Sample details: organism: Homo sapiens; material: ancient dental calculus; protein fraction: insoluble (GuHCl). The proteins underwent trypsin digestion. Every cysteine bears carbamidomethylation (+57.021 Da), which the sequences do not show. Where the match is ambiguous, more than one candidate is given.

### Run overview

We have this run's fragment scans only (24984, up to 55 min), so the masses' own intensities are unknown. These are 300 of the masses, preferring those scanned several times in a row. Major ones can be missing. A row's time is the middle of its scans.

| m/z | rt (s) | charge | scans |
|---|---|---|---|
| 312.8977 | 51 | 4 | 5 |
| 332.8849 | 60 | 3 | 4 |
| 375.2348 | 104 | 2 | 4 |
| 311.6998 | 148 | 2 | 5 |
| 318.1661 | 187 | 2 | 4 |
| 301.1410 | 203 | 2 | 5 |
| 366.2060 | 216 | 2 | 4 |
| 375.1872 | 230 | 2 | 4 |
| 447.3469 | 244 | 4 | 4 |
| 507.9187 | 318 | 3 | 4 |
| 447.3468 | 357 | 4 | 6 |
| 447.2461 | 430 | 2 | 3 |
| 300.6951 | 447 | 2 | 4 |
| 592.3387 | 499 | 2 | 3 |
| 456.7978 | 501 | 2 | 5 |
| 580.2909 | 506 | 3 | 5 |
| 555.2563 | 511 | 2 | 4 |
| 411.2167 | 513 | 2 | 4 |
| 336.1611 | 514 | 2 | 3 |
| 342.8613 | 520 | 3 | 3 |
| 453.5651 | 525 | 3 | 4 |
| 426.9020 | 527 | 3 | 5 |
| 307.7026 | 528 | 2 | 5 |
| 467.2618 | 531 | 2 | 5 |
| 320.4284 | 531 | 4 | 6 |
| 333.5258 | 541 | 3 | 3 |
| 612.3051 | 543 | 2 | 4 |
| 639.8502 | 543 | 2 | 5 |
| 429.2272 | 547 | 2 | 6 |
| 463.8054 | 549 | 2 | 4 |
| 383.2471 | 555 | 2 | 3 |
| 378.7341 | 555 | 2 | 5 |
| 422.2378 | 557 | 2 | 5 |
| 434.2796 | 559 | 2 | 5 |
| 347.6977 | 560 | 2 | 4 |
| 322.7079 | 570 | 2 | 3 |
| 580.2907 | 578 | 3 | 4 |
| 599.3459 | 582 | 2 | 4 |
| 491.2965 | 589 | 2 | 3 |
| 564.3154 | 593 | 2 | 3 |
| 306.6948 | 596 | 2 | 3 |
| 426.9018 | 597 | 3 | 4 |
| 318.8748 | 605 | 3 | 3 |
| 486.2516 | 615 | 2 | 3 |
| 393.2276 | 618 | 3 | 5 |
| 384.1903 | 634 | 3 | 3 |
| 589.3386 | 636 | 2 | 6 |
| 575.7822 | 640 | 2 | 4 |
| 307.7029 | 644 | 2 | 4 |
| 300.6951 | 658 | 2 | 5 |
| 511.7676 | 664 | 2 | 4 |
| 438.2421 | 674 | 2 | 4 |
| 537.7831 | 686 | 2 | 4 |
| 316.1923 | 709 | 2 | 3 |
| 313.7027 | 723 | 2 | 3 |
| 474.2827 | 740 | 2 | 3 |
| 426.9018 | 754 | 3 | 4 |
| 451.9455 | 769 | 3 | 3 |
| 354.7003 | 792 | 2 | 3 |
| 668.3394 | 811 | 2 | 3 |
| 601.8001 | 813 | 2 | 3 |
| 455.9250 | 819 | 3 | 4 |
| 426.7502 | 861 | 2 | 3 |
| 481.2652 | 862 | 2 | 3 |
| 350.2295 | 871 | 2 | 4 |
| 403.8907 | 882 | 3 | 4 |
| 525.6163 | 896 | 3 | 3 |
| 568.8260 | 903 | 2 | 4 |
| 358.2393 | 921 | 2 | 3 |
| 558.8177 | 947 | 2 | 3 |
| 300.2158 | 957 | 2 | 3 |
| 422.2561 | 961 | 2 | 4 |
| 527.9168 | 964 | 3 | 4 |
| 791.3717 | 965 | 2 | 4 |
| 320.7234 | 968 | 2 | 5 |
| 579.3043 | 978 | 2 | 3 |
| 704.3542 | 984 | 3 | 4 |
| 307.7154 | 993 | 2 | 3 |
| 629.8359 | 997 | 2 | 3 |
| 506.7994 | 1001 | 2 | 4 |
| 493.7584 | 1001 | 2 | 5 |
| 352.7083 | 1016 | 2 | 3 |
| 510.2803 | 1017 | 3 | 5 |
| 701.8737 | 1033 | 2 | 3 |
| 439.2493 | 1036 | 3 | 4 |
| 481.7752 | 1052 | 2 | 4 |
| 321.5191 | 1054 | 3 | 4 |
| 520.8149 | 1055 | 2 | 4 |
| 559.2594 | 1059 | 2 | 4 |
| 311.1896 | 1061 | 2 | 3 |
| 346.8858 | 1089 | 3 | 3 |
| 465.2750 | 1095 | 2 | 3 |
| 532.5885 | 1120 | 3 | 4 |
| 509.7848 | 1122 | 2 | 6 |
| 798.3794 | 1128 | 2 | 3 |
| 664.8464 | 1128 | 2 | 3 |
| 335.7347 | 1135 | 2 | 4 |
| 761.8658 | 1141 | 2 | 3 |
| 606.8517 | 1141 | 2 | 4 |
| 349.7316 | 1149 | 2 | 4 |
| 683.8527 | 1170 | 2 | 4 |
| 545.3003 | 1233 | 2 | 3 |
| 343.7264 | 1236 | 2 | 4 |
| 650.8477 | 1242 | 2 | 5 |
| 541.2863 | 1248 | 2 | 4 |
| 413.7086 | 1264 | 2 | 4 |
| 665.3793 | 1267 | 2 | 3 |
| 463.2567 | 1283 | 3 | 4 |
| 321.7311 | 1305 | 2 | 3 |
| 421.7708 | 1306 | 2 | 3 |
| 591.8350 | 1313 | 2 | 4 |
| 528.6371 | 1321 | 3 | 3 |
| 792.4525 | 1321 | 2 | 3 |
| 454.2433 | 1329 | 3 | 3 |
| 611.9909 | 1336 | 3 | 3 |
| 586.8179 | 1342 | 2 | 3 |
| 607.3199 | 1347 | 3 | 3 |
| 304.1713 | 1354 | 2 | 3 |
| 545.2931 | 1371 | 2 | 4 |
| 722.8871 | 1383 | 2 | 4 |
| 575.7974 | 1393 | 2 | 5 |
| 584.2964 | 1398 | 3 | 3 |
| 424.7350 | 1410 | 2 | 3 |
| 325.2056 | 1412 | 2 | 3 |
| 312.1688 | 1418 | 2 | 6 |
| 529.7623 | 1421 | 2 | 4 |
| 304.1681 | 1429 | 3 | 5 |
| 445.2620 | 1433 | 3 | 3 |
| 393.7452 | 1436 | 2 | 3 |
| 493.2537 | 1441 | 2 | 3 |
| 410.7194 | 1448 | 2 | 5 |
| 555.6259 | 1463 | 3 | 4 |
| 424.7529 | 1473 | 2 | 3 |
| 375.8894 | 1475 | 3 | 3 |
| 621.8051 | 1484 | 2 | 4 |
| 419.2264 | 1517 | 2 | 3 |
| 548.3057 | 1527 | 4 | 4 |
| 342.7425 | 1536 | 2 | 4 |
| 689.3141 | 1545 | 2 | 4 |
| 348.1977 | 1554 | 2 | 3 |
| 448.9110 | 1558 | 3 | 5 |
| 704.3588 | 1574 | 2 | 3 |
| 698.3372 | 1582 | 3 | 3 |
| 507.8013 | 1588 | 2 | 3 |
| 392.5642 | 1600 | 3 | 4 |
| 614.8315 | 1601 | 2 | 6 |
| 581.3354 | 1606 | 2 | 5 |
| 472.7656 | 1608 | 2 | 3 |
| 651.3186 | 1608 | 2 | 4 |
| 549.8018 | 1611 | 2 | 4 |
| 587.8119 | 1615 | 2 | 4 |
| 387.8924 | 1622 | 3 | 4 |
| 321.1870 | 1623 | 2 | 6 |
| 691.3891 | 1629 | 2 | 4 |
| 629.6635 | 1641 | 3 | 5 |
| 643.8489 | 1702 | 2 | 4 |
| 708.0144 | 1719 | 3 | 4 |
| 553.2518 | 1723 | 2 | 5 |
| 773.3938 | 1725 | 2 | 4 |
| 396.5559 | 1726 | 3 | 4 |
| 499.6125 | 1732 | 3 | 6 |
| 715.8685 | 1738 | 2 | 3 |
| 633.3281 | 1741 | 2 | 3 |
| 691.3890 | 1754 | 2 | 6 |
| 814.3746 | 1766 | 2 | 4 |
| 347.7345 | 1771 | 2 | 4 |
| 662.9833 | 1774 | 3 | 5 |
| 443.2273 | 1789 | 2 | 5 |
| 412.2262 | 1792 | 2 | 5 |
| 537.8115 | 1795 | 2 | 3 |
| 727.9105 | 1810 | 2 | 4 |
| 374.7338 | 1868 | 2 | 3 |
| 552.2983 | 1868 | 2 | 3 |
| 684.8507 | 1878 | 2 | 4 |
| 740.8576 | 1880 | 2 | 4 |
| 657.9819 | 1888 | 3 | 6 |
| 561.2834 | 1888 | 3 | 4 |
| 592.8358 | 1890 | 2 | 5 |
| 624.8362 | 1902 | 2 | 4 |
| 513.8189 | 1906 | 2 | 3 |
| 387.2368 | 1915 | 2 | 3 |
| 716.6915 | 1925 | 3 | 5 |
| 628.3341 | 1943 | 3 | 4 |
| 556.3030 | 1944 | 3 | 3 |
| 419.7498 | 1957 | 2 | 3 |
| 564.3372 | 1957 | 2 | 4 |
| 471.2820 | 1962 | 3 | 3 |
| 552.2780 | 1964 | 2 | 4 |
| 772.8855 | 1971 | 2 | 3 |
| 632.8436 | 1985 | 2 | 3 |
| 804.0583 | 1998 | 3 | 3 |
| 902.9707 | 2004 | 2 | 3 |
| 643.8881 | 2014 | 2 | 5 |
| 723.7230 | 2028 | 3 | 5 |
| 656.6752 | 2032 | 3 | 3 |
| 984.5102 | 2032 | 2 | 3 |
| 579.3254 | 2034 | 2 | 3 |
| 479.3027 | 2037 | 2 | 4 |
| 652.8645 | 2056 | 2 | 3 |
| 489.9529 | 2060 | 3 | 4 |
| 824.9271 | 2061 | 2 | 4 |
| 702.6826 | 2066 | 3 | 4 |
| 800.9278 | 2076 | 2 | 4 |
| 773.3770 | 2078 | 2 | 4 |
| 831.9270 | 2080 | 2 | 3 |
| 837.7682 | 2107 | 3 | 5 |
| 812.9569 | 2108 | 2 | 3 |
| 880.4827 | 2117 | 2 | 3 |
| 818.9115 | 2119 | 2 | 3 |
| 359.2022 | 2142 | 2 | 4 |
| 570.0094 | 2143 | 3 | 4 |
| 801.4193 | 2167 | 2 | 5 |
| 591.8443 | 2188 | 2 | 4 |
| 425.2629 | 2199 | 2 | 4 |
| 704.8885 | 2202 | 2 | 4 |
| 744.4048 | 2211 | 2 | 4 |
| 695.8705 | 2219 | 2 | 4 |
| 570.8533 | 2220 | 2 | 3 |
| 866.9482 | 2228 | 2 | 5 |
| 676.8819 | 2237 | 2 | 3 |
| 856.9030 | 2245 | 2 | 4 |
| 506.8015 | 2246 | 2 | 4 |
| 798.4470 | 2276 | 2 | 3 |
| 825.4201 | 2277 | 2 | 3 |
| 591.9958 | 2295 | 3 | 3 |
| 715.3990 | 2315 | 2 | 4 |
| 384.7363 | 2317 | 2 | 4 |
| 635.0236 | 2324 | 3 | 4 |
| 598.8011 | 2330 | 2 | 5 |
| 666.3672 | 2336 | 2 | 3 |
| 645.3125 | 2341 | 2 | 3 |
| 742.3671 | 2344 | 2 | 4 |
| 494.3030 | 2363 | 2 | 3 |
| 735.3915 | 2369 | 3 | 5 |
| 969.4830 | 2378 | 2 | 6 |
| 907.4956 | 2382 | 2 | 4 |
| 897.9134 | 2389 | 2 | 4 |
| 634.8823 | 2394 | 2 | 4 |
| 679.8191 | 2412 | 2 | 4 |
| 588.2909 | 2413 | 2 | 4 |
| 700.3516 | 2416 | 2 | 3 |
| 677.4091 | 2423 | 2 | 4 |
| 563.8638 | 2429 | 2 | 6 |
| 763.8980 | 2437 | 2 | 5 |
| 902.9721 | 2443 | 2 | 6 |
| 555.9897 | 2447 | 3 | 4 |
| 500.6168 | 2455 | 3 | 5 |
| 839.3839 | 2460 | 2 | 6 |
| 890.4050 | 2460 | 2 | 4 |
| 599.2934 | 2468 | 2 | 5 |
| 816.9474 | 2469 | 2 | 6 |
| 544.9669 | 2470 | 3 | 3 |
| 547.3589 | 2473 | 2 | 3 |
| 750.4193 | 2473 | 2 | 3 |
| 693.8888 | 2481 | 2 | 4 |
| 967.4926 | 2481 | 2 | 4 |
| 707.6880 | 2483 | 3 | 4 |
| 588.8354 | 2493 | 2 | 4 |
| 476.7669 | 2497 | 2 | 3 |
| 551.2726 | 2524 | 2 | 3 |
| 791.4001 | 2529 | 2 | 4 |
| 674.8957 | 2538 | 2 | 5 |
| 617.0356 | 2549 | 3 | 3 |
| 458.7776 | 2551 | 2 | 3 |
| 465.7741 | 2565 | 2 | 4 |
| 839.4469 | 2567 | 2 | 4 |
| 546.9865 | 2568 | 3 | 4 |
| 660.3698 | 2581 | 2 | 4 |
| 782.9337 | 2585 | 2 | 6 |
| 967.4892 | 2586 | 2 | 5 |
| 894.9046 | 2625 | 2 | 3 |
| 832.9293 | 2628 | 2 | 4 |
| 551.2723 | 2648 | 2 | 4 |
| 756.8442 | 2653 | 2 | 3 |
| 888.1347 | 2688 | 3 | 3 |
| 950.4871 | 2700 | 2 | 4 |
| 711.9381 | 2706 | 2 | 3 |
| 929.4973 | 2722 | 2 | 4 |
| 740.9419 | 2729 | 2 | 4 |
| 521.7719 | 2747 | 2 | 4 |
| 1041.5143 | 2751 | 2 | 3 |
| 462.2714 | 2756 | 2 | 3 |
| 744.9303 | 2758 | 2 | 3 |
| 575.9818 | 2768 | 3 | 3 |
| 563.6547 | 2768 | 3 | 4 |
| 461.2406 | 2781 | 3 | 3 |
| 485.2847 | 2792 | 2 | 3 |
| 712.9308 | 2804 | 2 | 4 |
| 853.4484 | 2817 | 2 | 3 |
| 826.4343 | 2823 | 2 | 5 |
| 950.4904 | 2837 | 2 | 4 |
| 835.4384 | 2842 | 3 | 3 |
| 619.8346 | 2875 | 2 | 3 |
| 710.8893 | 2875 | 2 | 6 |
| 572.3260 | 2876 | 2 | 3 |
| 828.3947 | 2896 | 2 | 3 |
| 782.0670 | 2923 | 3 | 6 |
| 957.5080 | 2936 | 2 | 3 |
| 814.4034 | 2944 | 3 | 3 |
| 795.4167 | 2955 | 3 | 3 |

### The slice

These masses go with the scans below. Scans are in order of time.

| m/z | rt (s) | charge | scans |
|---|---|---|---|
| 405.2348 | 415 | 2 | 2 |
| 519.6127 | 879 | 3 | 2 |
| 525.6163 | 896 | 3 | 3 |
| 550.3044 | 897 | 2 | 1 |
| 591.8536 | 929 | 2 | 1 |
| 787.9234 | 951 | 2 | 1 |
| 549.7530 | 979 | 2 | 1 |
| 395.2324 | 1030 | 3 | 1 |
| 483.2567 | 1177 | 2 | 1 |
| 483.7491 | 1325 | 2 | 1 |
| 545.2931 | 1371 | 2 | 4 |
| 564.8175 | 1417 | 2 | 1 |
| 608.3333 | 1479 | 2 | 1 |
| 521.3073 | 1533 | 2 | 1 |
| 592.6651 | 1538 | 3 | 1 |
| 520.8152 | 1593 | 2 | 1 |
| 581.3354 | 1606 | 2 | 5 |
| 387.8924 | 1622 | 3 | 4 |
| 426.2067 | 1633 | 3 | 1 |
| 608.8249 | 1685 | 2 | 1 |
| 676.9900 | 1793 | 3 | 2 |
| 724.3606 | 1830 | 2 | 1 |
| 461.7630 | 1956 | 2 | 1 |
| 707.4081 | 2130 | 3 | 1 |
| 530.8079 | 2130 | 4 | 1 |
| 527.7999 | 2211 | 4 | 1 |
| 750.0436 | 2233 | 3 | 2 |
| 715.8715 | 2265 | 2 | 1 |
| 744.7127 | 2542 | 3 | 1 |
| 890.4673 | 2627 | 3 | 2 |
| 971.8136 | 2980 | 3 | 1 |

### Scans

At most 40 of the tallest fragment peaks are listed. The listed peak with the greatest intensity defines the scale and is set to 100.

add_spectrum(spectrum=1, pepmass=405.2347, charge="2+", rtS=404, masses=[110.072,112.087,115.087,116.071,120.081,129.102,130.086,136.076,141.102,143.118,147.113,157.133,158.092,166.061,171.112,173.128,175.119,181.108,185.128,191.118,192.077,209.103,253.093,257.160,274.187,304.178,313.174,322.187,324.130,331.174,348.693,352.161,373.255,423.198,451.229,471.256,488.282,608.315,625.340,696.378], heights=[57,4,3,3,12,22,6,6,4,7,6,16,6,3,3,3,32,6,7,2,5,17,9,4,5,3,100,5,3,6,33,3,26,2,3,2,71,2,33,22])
Explained peaks: H immonium at 110.072, R-NH3 immonium at 112.087, a2+ at 157.133, y1-NH3+ at 158.092, y1+ at 175.119, int AH-CO at 181.108, b2+ at 185.128, int AH at 209.103, int HD at 253.093, y2-NH3+ at 257.160, y2+ at 274.187, b3-H2O+ at 304.178, y5++ at 313.174, b3+ at 322.187, int AHD at 324.130, y6++ at 348.693, int HDV at 352.161, y3+ at 373.255, int AHDV at 423.198, int HDVV at 451.229, y4-NH3+ at 471.256, y4+ at 488.282, y5-NH3+ at 608.315, y5+ at 625.340, y6+ at 696.378
Suggested sequence: IAHDVVR, probability 0.95

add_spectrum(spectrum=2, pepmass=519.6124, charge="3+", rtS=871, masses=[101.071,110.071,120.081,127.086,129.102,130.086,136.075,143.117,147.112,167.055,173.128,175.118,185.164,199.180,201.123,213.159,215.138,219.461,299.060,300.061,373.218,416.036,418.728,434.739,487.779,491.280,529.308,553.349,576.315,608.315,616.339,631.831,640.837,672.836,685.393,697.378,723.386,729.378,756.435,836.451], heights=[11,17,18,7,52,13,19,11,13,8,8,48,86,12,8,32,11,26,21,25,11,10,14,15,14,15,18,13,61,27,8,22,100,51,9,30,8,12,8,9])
Explained peaks: Q immonium at 101.071, y1+ at 175.118, a2+ at 185.164, b2+ at 213.159, y3+ at 373.218, y7++ at 434.739, y8++ at 491.280, y10-CH4SO++ at 576.315, y10++ at 608.315, y11-CH4SO++ at 640.837, y11++ at 672.836, y12-CH4SO++ at 697.378, y6-NH3+ at 723.386, y12++ at 729.378
Suggested sequence: VLESM[Oxidation]IQNPRPTR, probability 0.99

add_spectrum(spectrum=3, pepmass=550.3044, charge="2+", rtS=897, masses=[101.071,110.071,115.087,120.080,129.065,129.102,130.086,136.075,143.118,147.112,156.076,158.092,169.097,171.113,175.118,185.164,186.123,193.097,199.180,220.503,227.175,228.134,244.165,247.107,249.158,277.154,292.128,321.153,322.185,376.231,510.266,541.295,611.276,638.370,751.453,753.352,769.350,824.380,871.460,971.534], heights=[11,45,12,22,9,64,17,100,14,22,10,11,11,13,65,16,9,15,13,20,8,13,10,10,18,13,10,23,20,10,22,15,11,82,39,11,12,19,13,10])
Explained peaks: a2+ at 101.071, H immonium at 110.071, b2+ at 129.065, Y immonium at 136.075, int IG-CO at 143.118, a3+ at 158.092, int IG at 171.113, y1+ at 175.118, int YI-CO at 249.158, int YI at 277.154, int AGY at 292.128, y7++ at 376.231, precursor-H2O++ at 541.295, y6+ at 638.370, y7+ at 751.453, y9+ at 971.534
Suggested sequence: GAGYIGAHVVR, probability 0.70

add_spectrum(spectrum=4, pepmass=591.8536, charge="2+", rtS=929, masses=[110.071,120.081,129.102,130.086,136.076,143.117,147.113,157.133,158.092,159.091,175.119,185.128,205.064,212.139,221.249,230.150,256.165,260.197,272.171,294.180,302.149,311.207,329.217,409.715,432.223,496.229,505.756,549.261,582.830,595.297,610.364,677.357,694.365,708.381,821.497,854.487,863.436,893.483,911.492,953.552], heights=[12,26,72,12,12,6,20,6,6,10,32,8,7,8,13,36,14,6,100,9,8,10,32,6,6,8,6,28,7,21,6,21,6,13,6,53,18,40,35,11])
Explained peaks: H immonium at 110.071, F immonium at 120.081, y1-H2O+ at 129.102, y1-NH3+ at 130.086, y1+ at 147.113, b2-H2O+ at 212.139, b2+ at 230.150, y2+ at 260.197, b3-H2O+ at 311.207, b3+ at 329.217, int PFHN at 496.229, int PFHNV at 595.297, y5+ at 610.364, int PFHNVI at 708.381, y7+ at 854.487, y8+ at 953.552
Suggested sequence: TKVPFHNVIK, probability 0.99

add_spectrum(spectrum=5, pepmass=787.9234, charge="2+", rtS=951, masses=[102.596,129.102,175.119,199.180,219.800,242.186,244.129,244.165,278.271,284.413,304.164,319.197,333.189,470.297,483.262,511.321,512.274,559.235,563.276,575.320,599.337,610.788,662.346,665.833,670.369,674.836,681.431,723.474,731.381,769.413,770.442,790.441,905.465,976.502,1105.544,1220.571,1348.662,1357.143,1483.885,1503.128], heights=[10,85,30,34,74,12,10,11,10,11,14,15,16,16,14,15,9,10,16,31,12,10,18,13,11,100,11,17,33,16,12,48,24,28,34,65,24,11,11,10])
Explained peaks: y1+ at 175.119, a2+ at 199.180, int LK at 242.186, int KD at 244.129, y3+ at 333.189, b4+ at 470.297, y5+ at 563.276, b5+ at 599.337, y11++ at 610.788, y6+ at 662.346, y12-H2O++ at 665.833, b6+ at 670.369, y12++ at 674.836, y13++ at 731.381, y7+ at 790.441, y8+ at 905.465, y9+ at 976.502, y10+ at 1105.544, y11+ at 1220.571, y12+ at 1348.662
Suggested sequence: LLKDEADKVTEGTR, probability 0.99

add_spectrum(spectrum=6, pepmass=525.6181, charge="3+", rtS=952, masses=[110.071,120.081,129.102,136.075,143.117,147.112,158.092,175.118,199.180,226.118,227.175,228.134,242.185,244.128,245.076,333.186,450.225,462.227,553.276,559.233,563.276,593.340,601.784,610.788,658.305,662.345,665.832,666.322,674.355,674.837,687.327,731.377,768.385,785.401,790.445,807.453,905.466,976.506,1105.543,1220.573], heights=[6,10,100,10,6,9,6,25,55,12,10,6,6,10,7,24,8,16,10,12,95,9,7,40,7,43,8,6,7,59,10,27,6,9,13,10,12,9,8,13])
The same neutral mass as scan 5, in a different charge state and at about the same time. Recurring here: that scan's y7+, y8+, y9+, y10+, y11+, y11++, y12++ and y13++.
Explained peaks: y1-NH3+ at 158.092, y1+ at 175.118, a2+ at 199.180, b2+ at 227.175, int LK at 242.185, int KD at 244.128, int DE at 245.076, y3+ at 333.186, y12+++ at 450.225, y4+ at 462.227, y10++ at 553.276, y5+ at 563.276, y11-H2O++ at 601.784, y11++ at 610.788, y6+ at 662.345, y12-H2O++ at 665.832, y12-NH3++ at 666.322, y12++ at 674.837, y13++ at 731.377, b7+ at 785.401, y7+ at 790.445, y8+ at 905.466, y9+ at 976.506, y10+ at 1105.543, y11+ at 1220.573
Suggested sequence: LLKDEADKVTEGTR, probability 0.99

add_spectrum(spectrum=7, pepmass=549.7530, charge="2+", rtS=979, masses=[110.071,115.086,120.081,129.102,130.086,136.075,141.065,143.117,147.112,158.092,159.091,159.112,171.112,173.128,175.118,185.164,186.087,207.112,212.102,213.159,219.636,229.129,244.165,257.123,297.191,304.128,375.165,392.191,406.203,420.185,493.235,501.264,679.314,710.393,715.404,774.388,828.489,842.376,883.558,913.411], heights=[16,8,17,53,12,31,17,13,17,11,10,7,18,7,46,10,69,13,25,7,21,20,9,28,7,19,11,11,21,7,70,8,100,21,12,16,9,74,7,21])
Explained peaks: Y immonium at 136.075, a3+ at 158.092, W immonium at 159.091, y1+ at 175.118, b3+ at 186.087, a4+ at 229.129, b4+ at 257.123, a5+ at 392.191, y4+ at 406.203, b5+ at 420.185, y5+ at 493.235, y6+ at 679.314, y7+ at 842.376, y8+ at 913.411
Suggested sequence: GGAAYWSGSSR, probability 0.99

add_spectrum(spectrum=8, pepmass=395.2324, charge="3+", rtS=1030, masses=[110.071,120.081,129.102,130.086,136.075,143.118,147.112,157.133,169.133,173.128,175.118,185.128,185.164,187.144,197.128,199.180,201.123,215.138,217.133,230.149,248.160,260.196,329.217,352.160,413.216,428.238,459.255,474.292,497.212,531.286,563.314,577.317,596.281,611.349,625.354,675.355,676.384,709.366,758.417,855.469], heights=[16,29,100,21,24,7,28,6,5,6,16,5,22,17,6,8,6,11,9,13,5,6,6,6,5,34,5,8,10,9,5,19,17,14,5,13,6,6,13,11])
Compared with scan 4, the neutral mass is about 0.98 Da heavier. Shared peaks include that scan's b2+, b3+, y1+ and y2+. Shifted by that mass: that scan's y5+ to 611.349, y7+ to 855.469.
Explained peaks: H immonium at 110.071, F immonium at 120.081, y1-H2O+ at 129.102, y1-NH3+ at 130.086, y1+ at 147.112, b2+ at 230.149, y2+ at 260.196, b3+ at 329.217, int HN[Deamidated]V at 352.160, b7++ at 413.216, y7++ at 428.238, y4+ at 474.292, int PFHN[Deamidated] at 497.212, int PFHN[Deamidated]V at 596.281, y5+ at 611.349, int PFHN[Deamidated]VI at 709.366, y6+ at 758.417, y7+ at 855.469
Suggested sequence: TKVPFHN[Deamidated]VIK, probability 0.99

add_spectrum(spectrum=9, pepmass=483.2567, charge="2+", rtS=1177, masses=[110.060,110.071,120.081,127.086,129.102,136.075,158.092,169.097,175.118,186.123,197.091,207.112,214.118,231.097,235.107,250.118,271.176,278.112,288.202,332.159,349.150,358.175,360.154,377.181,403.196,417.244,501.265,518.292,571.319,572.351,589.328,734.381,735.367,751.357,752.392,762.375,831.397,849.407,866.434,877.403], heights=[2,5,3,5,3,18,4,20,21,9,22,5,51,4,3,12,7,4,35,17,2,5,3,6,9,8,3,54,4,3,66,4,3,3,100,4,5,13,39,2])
Explained peaks: Y immonium at 136.075, y1-NH3+ at 158.092, y1+ at 175.118, a2+ at 186.123, b2-NH3+ at 197.091, int YA-CO at 207.112, b2+ at 214.118, int TE at 231.097, int YA at 235.107, int NY-CO at 250.118, y2-NH3+ at 271.176, int NY at 278.112, y2+ at 288.202, int NYA at 349.150, b3-NH3+ at 360.154, b3+ at 377.181, y3+ at 417.244, y4-NH3+ at 501.265, y4+ at 518.292, y5-H2O+ at 571.319, y5+ at 589.328, y6-H2O+ at 734.381, y6-NH3+ at 735.367, y6+ at 752.392, y7-NH3+ at 849.407, y7+ at 866.434
Suggested sequence: VNYATELR, probability 0.99

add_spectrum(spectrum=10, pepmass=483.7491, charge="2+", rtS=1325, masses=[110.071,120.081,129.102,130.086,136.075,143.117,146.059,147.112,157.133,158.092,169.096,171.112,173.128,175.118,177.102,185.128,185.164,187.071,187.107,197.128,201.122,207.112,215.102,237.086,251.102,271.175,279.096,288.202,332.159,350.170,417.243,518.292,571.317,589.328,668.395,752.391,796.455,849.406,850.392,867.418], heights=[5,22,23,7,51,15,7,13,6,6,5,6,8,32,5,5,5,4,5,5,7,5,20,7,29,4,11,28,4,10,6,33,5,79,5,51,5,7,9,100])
Against scan 9, this peptide measures about 0.98 Da heavier. Shared peaks include scan 9's y1+, y2+, y3+, y4+, y5+ and y6+. Shifted by that mass: scan 9's b2+ to 215.102, y7+ to 867.418.
Explained peaks: Y immonium at 136.075, y1-NH3+ at 158.092, y1+ at 175.118, a2+ at 187.107, b2+ at 215.102, int N[Deamidated]Y-CO at 251.102, y2-NH3+ at 271.175, int N[Deamidated]Y at 279.096, y2+ at 288.202, a3+ at 350.170, y3+ at 417.243, y4+ at 518.292, y5-H2O+ at 571.317, y5+ at 589.328, y6+ at 752.391, y7-H2O+ at 849.406, y7-NH3+ at 850.392, y7+ at 867.418
Suggested sequence: VN[Deamidated]YATELR, probability 0.99

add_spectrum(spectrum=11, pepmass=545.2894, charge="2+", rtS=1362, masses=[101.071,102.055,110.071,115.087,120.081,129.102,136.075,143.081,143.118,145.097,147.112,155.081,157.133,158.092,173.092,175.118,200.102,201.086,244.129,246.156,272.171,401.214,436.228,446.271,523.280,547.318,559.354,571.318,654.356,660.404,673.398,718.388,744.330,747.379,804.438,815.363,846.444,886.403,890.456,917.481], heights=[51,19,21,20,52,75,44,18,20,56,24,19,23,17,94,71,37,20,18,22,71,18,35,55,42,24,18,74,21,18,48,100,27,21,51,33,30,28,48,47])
Explained peaks: Q immonium at 101.071, int AA-CO at 115.087, F immonium at 120.081, int AA at 143.081, a2+ at 145.097, b2-H2O+ at 155.081, y1-NH3+ at 158.092, b2+ at 173.092, y1+ at 175.118, int AQ at 200.102, b3+ at 244.129, y2+ at 272.171, y5+ at 571.318, y6+ at 718.388, y7+ at 846.444, y8+ at 917.481
Suggested sequence: TAAQFGVE[Methyl]PR, probability 0.55

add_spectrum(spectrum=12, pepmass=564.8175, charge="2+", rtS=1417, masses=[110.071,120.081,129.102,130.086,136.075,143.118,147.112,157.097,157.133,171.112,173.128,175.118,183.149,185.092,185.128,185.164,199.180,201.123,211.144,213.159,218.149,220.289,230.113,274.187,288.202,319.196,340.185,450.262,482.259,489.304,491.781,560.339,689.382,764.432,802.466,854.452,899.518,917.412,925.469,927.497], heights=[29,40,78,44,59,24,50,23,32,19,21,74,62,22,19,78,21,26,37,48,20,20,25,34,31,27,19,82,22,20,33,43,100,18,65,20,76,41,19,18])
Explained peaks: y1-H2O+ at 129.102, y1-NH3+ at 130.086, y1+ at 147.112, y2-NH3+ at 201.123, y2+ at 218.149, b3+ at 230.113, y3+ at 319.196, int PLE at 340.185, y9++ at 450.262, int PLEAA at 482.259, y5+ at 489.304, y10-H2O++ at 491.781, y6+ at 560.339, y7+ at 689.382, y8+ at 802.466, y9+ at 899.518
Suggested sequence: GATPLEAAVTAK, probability 0.99

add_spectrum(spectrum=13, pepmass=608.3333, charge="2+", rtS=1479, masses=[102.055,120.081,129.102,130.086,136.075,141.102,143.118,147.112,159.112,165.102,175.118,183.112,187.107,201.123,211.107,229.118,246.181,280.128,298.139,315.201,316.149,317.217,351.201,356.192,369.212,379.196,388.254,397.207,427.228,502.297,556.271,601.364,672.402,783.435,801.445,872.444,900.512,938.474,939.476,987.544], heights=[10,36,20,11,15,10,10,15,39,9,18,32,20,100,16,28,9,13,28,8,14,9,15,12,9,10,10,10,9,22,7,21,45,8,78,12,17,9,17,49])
Explained peaks: a1+ at 102.055, y1-H2O+ at 129.102, y1-NH3+ at 130.086, y1+ at 147.112, int VS-CO at 159.112, int VS at 187.107, a2+ at 201.123, b2-H2O+ at 211.107, b2+ at 229.118, y2+ at 246.181, b3-H2O+ at 298.139, b3+ at 316.149, y3+ at 317.217, int AVNA at 356.192, y4+ at 388.254, b4-H2O+ at 397.207, y5+ at 502.297, y6+ at 601.364, y7+ at 672.402, y8-H2O+ at 783.435, y8+ at 801.445, y9+ at 900.512, y10+ at 987.544
Suggested sequence: EVSVEAVNAAVK, probability 0.99

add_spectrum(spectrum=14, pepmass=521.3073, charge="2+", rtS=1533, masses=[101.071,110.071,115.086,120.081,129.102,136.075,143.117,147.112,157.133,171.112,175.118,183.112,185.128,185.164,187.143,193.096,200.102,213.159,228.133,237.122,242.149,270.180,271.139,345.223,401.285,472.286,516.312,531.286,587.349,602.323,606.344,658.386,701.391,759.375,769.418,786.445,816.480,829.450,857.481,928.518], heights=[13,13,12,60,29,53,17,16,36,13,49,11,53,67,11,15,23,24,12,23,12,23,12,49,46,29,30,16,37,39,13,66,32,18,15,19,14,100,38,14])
Explained peaks: Q immonium at 101.071, a2+ at 157.133, y1+ at 175.118, b2+ at 185.128, int AAQ at 271.139, y3+ at 401.285, y4+ at 516.312, y5+ at 587.349, y6+ at 658.386, y7-NH3+ at 769.418, y7+ at 786.445, y8+ at 857.481, y9+ at 928.518
Suggested sequence: LAAQAAN[Deamidated]LLR, probability 0.99

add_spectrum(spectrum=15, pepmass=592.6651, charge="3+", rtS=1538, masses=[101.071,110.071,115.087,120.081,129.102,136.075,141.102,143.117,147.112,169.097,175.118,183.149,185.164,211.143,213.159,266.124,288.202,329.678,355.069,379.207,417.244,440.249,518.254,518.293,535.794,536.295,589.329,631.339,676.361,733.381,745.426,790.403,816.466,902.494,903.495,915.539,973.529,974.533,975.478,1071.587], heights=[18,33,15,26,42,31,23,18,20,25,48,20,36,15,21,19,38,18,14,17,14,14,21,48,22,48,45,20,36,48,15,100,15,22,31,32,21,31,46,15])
Explained peaks: Q immonium at 101.071, H immonium at 110.071, y1+ at 175.118, int PL-CO at 183.149, a2+ at 185.164, int PL at 211.143, b2+ at 213.159, int HQ at 266.124, y2+ at 288.202, y6-H2O++ at 329.678, int LHQ at 379.207, y3+ at 417.244, y4+ at 518.293, y5+ at 589.329, y6+ at 676.361, y7+ at 733.381, y8+ at 790.403, b9+ at 915.539, y11+ at 975.478
Suggested sequence: VLLHQPLGGAGGSATEIR, probability 0.99

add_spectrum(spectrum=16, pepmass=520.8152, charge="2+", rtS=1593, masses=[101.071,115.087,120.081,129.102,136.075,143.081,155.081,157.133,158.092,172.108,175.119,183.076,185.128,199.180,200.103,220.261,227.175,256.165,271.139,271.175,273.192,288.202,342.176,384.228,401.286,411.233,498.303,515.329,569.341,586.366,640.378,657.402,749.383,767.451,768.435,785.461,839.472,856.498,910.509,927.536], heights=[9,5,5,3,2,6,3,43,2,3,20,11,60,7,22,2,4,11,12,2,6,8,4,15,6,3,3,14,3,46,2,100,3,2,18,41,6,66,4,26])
Against scan 14, this peptide measures about 0.98 Da lighter. Recurring here: that scan's b2+, y1+ and y3+. Moved by the same mass: that scan's y4+ to 515.329, y5+ to 586.366, y6+ to 657.402, y7+ to 785.461, y8+ to 856.498.
Explained peaks: Q immonium at 101.071, int AA-CO at 115.087, int AA at 143.081, a2+ at 157.133, y1-NH3+ at 158.092, int AQ-CO at 172.108, y1+ at 175.119, b2+ at 185.128, int LL-CO at 199.180, int AQ at 200.103, int LL at 227.175, b3+ at 256.165, int AAQ at 271.139, y2-NH3+ at 271.175, y2+ at 288.202, int AAQA at 342.176, y3+ at 401.286, y4-NH3+ at 498.303, y4+ at 515.329, y5-NH3+ at 569.341, y5+ at 586.366, y6-NH3+ at 640.378, y6+ at 657.402, y7-NH3+ at 768.435, y7+ at 785.461, y8-NH3+ at 839.472, y8+ at 856.498, y9-NH3+ at 910.509, y9+ at 927.536
Suggested sequence: LAAQAANLLR, probability 0.99

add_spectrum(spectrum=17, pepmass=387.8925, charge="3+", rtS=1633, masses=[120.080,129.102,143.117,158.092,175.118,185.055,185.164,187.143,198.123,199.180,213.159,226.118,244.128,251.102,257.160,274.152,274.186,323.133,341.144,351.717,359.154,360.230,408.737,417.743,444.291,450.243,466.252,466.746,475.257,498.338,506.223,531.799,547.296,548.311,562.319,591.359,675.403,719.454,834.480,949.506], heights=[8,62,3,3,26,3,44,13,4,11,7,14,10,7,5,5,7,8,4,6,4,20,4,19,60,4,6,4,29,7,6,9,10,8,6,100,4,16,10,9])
Explained peaks: F immonium at 120.080, y1-NH3+ at 158.092, y1+ at 175.118, a2+ at 185.164, b2+ at 213.159, int DK at 244.128, y2-NH3+ at 257.160, y2+ at 274.186, y6-NH3++ at 351.717, int N[Deamidated]DK at 359.154, y6++ at 360.230, y7-H2O++ at 408.737, y7++ at 417.743, y4+ at 444.291, y8-H2O++ at 466.252, y8-NH3++ at 466.746, y8++ at 475.257, int N[Deamidated]DKF at 506.223, y9++ at 531.799, y5+ at 591.359, y6+ at 719.454, y7+ at 834.480, y8+ at 949.506
Suggested sequence: VLN[Deamidated]DKFGIVR, probability 0.99

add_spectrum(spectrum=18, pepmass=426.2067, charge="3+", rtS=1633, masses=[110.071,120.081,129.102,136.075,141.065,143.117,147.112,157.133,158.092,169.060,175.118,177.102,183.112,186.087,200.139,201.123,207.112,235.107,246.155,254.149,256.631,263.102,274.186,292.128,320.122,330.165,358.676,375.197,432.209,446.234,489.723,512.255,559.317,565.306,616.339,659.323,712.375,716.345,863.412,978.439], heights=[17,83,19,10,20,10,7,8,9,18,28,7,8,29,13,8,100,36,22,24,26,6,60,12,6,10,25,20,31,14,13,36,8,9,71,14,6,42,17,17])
Explained peaks: H immonium at 110.071, F immonium at 120.081, a2+ at 158.092, b2-NH3+ at 169.060, y1+ at 175.118, b2+ at 186.087, int DF-CO at 235.107, y2+ at 246.155, y4++ at 256.631, int DF at 263.102, int DFG at 320.122, y5++ at 330.165, y6++ at 358.676, y3+ at 375.197, y7++ at 432.209, y8++ at 489.723, y4+ at 512.255, y5+ at 659.323, y6+ at 716.345, y7+ at 863.412, y8+ at 978.439
Suggested sequence: ANIDFGFHEAR, probability 0.99

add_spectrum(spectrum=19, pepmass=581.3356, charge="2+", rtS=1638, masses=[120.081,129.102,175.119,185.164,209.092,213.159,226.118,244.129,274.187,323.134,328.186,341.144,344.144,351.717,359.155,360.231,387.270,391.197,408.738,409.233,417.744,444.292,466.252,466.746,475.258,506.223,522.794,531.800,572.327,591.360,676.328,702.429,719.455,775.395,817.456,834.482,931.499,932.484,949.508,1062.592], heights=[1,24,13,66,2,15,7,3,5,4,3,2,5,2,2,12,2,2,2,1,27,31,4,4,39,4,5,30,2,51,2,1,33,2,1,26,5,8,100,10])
The same neutral mass as scan 17, in a different charge state and at about the same time. The peaks in common include scan 17's y5+, y6+, y6++, y7+, y7++, y8+, y8++ and y9++.
Explained peaks: F immonium at 120.081, y1+ at 175.119, a2+ at 185.164, b2+ at 213.159, int DK at 244.129, y2+ at 274.187, b3+ at 328.186, int LN[Deamidated]D at 344.144, y6-NH3++ at 351.717, int N[Deamidated]DK at 359.155, y6++ at 360.231, y3+ at 387.270, int DKF at 391.197, y7-H2O++ at 408.738, y7-NH3++ at 409.233, y7++ at 417.744, y4+ at 444.292, y8-H2O++ at 466.252, y8-NH3++ at 466.746, y8++ at 475.258, int N[Deamidated]DKF at 506.223, y9-H2O++ at 522.794, y9++ at 531.800, precursor-H2O++ at 572.327, y5+ at 591.360, y6-NH3+ at 702.429, y6+ at 719.455, b7+ at 775.395, y7-NH3+ at 817.456, y7+ at 834.482, y8-H2O+ at 931.499, y8-NH3+ at 932.484, y8+ at 949.508, y9+ at 1062.592
Suggested sequence: VLN[Deamidated]DKFGIVR, probability 0.99

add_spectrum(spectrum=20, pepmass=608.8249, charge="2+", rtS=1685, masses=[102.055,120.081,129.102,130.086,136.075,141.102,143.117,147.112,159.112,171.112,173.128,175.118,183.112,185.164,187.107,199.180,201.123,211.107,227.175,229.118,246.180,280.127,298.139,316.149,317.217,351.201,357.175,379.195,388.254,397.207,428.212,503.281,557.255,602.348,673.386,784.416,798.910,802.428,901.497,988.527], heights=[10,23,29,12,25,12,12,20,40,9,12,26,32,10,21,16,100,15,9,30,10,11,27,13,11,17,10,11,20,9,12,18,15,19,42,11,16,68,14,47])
Against scan 13, the neutral mass is about 0.98 Da heavier. Shared peaks include scan 13's b2+, b3+, y1+, y2+, y3+ and y4+. Shifted by that mass: scan 13's y5+ to 503.281, y6+ to 602.348, y7+ to 673.386, y8+ to 802.428, y9+ to 901.497.
Explained peaks: a1+ at 102.055, y1-H2O+ at 129.102, y1-NH3+ at 130.086, int AV-CO at 143.117, y1+ at 147.112, int VS-CO at 159.112, int AV at 171.112, int VS at 187.107, a2+ at 201.123, b2-H2O+ at 211.107, b2+ at 229.118, y2+ at 246.180, b3-H2O+ at 298.139, b3+ at 316.149, y3+ at 317.217, int AVN[Deamidated]A at 357.175, y4+ at 388.254, b4-H2O+ at 397.207, y5+ at 503.281, y6+ at 602.348, y7+ at 673.386, y8-H2O+ at 784.416, y8+ at 802.428, y9+ at 901.497, y10+ at 988.527
Suggested sequence: EVSVEAVN[Deamidated]AAVK, probability 0.99

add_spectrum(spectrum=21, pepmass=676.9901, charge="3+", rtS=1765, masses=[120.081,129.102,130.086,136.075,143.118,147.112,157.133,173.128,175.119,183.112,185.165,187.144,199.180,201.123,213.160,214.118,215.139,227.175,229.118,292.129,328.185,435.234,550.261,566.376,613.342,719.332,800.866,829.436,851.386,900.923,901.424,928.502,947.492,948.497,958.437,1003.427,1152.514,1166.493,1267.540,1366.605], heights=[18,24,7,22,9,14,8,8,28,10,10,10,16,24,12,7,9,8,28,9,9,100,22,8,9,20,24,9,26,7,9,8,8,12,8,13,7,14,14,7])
Explained peaks: none
Suggested sequence: no peptide assigned

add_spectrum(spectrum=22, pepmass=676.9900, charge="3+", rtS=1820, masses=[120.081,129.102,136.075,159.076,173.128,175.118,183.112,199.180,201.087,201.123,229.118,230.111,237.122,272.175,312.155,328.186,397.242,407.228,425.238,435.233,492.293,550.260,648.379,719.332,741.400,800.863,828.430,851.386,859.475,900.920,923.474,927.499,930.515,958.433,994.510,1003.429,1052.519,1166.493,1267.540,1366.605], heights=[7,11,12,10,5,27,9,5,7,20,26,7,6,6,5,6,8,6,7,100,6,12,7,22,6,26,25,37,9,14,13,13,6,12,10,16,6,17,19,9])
Explained peaks: none
Suggested sequence: no peptide assigned

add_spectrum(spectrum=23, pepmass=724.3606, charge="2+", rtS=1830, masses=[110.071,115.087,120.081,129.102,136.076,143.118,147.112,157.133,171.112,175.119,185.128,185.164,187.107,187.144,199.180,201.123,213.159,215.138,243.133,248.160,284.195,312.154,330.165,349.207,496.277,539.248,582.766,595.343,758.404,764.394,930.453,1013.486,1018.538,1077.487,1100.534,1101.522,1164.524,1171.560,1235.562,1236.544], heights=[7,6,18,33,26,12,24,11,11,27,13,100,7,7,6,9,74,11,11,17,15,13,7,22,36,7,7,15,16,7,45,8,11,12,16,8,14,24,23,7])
Explained peaks: F immonium at 120.081, y1-H2O+ at 129.102, Y immonium at 136.076, y1+ at 147.112, int LA-CO at 157.133, int LA at 185.128, a2+ at 185.164, b2+ at 213.159, y2+ at 248.160, b3+ at 284.195, y3+ at 349.207, y4+ at 496.277, y9++ at 539.248, y10++ at 582.766, y5+ at 595.343, y6+ at 758.404, y8+ at 930.453, y9-CH4SO+ at 1013.486, y9+ at 1077.487, y10+ at 1164.524, y11-CH4SO+ at 1171.560, y11+ at 1235.562
Suggested sequence: VLASM[Oxidation]GN[Deamidated]YVFTTK, probability 0.95

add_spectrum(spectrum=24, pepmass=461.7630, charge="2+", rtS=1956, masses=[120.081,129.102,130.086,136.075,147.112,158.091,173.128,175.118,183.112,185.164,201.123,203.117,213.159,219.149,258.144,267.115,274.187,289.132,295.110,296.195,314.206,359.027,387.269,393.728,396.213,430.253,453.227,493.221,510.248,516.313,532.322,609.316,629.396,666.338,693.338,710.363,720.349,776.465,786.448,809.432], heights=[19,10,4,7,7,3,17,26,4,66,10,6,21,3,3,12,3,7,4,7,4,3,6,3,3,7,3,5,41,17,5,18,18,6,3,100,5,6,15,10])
Explained peaks: F immonium at 120.081, y1-NH3+ at 158.091, int VT-CO at 173.128, y1+ at 175.118, int VT-H2O at 183.112, a2+ at 185.164, int VT at 201.123, b2+ at 213.159, int TVG at 258.144, y2-NH3+ at 289.132, b3-H2O+ at 296.195, b3+ at 314.206, y7-H2O++ at 396.213, y3+ at 453.227, y4-NH3+ at 493.221, y4+ at 510.248, y5+ at 609.316, y6-NH3+ at 693.338, y6+ at 710.363, y7+ at 809.432
Suggested sequence: LVTVGFMR, probability 0.98

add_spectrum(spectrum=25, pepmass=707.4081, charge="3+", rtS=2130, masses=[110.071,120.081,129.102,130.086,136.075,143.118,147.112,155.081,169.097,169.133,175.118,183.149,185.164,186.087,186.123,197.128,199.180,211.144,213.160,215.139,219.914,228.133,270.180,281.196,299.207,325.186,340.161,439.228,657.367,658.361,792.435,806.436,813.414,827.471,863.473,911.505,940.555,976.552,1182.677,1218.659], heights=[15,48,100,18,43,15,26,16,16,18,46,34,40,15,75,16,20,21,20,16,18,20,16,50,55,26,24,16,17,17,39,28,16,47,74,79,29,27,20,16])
Explained peaks: y1-H2O+ at 129.102, y1-NH3+ at 130.086, y1+ at 147.112, b2-NH3+ at 169.097, b2+ at 186.123, b3-H2O+ at 281.196, b3+ at 299.207, int PIN at 325.186, y5+ at 657.367, y14++ at 806.436, y7+ at 827.471, y16++ at 911.505, y8+ at 940.555, y10+ at 1182.677
Suggested sequence: GKLPINSEVEILGIRD[Methyl]PQK, probability 0.25 / GKLPINSEVEILGIR[Methyl]DPQK, probability 0.15
The site of the modification is ambiguous.

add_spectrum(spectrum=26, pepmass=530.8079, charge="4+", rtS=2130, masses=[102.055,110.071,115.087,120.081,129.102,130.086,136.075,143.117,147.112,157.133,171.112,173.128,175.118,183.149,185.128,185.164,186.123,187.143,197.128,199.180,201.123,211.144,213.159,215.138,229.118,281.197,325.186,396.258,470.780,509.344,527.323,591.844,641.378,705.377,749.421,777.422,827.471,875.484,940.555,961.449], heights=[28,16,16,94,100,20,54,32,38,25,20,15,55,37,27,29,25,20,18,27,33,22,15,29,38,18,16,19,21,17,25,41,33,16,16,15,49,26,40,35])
Explained peaks: E immonium at 102.055, y1-H2O+ at 129.102, y1-NH3+ at 130.086, y1+ at 147.112, b2+ at 186.123, b3-H2O+ at 281.197, int PIN at 325.186, b4+ at 396.258, y8++ at 470.780, b5+ at 509.344, y9++ at 527.323, y10++ at 591.844, y11++ at 641.378, y13++ at 749.421, y7+ at 827.471, y8+ at 940.555
Suggested sequence: GKLPINSEVEILGIRD[Methyl]PQK, probability 0.55 / GKLPINSEVEILGIR[Methyl]DPQK, probability 0.35
The site of the modification is ambiguous.

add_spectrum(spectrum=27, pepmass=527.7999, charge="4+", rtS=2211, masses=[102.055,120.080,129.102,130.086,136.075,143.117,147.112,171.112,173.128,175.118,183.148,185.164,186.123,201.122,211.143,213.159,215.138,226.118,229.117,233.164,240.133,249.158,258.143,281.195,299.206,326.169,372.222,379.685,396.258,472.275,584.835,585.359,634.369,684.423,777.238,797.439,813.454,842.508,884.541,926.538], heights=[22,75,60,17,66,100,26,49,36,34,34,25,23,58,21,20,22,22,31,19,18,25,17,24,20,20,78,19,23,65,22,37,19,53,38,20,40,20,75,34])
Explained peaks: E immonium at 102.055, y1-H2O+ at 129.102, y1-NH3+ at 130.086, y1+ at 147.112, b2+ at 186.123, y2-NH3+ at 258.143, b3-H2O+ at 281.195, b3+ at 299.206, int PIN[Deamidated] at 326.169, y3+ at 372.222, b4+ at 396.258, y10++ at 584.835, y11++ at 634.369, y7+ at 813.454, y8+ at 926.538
Suggested sequence: GKLPIN[Deamidated]SEVEILGIRDPQK at M+1, probability 0.90

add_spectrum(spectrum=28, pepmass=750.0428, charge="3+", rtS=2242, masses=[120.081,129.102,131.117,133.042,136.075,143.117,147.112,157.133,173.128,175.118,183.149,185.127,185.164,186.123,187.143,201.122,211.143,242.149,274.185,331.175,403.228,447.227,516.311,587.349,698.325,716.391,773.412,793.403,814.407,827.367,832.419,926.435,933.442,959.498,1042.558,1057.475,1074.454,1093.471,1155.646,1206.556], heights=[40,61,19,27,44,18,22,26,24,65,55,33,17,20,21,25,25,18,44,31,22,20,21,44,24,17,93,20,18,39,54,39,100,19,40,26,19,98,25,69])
Explained peaks: C(cam) immonium at 133.042, int AL-CO at 157.133, y1+ at 175.118, int AL at 185.127, b2-NH3+ at 211.143, y2+ at 274.185, y3+ at 403.228, y4+ at 516.311, y5+ at 587.349, y6+ at 716.391, y7+ at 773.412, b8-H2O+ at 814.407, b8+ at 832.419, y8+ at 933.442, b10+ at 1042.558, y9+ at 1093.471, b11+ at 1155.646, y10+ at 1206.556
Suggested sequence: KVLDAGM[Oxidation]TPILCCGEALEVR, probability 0.99

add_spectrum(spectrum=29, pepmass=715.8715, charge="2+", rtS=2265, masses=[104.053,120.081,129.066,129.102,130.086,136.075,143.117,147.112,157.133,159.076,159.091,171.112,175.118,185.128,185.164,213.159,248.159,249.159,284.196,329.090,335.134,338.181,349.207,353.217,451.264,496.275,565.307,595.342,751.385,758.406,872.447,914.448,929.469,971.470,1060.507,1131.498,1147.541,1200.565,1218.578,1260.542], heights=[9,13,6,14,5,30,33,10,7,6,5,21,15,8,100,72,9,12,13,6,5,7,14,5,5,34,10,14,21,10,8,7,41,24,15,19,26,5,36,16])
Relative to scan 23, the neutral mass is about 16.98 Da lighter. The peaks in common include scan 23's b2+, b3+, y1+, y2+, y3+, y4+, y5+ and y6+. Moved by the same mass: that scan's y9+ to 1060.507, y10+ to 1147.541, y11+ to 1218.578.
Explained peaks: M immonium at 104.053, F immonium at 120.081, y1-H2O+ at 129.102, y1-NH3+ at 130.086, Y immonium at 136.075, y1+ at 147.112, int LA-CO at 157.133, int AS at 159.076, int LA at 185.128, a2+ at 185.164, b2+ at 213.159, y2+ at 248.159, b3+ at 284.196, int GNY at 335.134, y3+ at 349.207, b4-H2O+ at 353.217, y4+ at 496.275, y5+ at 595.342, y6+ at 758.406, y7+ at 872.447, y8+ at 929.469, y9+ at 1060.507, y10+ at 1147.541, y11-H2O+ at 1200.565, y11+ at 1218.578
Suggested sequence: VLASMGNYVFTTK, probability 0.99

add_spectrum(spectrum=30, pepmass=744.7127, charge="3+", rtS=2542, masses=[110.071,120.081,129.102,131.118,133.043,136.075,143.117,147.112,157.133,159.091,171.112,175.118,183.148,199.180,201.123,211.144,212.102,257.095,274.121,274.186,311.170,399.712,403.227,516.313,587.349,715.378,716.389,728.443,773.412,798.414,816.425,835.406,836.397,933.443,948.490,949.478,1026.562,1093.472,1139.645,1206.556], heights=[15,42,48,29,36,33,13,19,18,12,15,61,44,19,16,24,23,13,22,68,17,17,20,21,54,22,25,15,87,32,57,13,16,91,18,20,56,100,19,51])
Against scan 28, the neutral mass is about 15.99 Da lighter. Recurring here: scan 28's y3+, y4+, y5+, y6+, y7+, y8+, y9+ and y10+. Moved by the same mass: scan 28's b8+ to 816.425, b10+ to 1026.562, b11+ to 1139.645.
Explained peaks: C(cam) immonium at 133.043, y1+ at 175.118, b2-NH3+ at 211.144, int LC at 274.121, y2+ at 274.186, b8-H2O++ at 399.712, y3+ at 403.227, y4+ at 516.313, y5+ at 587.349, b7+ at 715.378, y6+ at 716.389, y7+ at 773.412, b8-H2O+ at 798.414, b8+ at 816.425, y8+ at 933.443, b10+ at 1026.562, y9+ at 1093.472, b11+ at 1139.645, y10+ at 1206.556
Suggested sequence: KVLDAGMTPILCCGEALEVR, probability 0.99

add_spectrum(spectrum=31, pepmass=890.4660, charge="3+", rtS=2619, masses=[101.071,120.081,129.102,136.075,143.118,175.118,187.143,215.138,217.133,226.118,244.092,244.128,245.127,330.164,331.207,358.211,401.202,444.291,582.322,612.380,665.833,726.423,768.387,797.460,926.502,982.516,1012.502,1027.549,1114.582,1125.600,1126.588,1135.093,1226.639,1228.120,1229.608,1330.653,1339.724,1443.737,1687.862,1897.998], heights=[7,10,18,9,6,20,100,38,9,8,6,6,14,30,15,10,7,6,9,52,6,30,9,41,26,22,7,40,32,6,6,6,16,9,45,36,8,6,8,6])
Explained peaks: none
Suggested sequence: none found

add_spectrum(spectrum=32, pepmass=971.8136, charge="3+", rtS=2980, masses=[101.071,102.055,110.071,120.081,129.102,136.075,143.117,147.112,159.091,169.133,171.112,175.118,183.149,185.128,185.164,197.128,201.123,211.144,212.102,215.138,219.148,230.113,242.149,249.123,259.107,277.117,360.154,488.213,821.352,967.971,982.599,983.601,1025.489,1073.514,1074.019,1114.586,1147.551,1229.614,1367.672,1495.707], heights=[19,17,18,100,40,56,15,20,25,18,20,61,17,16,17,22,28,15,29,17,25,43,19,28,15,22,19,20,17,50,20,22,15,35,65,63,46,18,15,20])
Explained peaks: Q immonium at 101.071, a1+ at 102.055, H immonium at 110.071, F immonium at 120.081, W immonium at 159.091, int PV-CO at 169.133, y1+ at 175.118, int PV at 197.128, int TQ-H2O at 212.102, int TQ at 230.113, int QI at 242.149, a2+ at 249.123, b2-H2O+ at 259.107, b2+ at 277.117, b3-H2O+ at 360.154, b4-H2O+ at 488.213, y16++ at 967.971, y17++ at 1025.489, y18++ at 1074.019, y9+ at 1114.586, y19++ at 1147.551, y10+ at 1229.614, y12+ at 1495.707
Suggested sequence: EFTQIFPN[Deamidated]PGWVEHDPVEIWESVR at M+1, probability 0.50 / EFTQIFPNPGWVEHDPVEIWESVR at M+2, probability 0.40
The extra dalton could be deamidation or an isotope peak.

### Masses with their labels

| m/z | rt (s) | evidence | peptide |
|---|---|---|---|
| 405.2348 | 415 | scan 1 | IAHDVVR |
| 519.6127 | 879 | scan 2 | VLESM[Oxidation]IQNPRPTR |
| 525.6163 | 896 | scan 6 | LLKDEADKVTEGTR |
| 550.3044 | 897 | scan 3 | GAGYIGAHVVR (uncertain) |
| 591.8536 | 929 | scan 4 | TKVPFHNVIK |
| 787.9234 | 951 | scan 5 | LLKDEADKVTEGTR |
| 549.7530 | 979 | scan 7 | GGAAYWSGSSR |
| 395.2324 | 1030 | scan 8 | TKVPFHN[Deamidated]VIK |
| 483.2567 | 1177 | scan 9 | VNYATELR |
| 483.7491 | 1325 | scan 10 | VN[Deamidated]YATELR |
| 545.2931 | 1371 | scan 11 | TAAQFGVE[Methyl]PR (uncertain) |
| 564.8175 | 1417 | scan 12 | GATPLEAAVTAK |
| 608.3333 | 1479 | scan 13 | EVSVEAVNAAVK |
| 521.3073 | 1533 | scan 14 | LAAQAAN[Deamidated]LLR |
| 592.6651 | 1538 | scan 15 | VLLHQPLGGAGGSATEIR |
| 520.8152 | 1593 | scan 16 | LAAQAANLLR |
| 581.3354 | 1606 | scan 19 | VLN[Deamidated]DKFGIVR |
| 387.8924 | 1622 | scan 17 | VLN[Deamidated]DKFGIVR |
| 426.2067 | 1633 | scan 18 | ANIDFGFHEAR |
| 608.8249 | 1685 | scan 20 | EVSVEAVN[Deamidated]AAVK |
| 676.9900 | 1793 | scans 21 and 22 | unlabelled |
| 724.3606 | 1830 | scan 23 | VLASM[Oxidation]GN[Deamidated]YVFTTK |
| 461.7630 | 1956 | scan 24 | LVTVGFMR |
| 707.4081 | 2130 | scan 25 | GKLPINSEVEILGIRD[Methyl]PQK (only a guess) |
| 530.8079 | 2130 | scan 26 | GKLPINSEVEILGIRD[Methyl]PQK (site uncertain) |
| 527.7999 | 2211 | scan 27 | GKLPIN[Deamidated]SEVEILGIRDPQK at M+1 |
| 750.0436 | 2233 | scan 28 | KVLDAGM[Oxidation]TPILCCGEALEVR |
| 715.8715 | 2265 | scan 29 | VLASMGNYVFTTK |
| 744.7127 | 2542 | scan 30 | KVLDAGMTPILCCGEALEVR |
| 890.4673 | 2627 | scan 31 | unlabelled |
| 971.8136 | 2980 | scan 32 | EFTQIFPN[Deamidated]PGWVEHDPVEIWESVR at M+1 (uncertain) |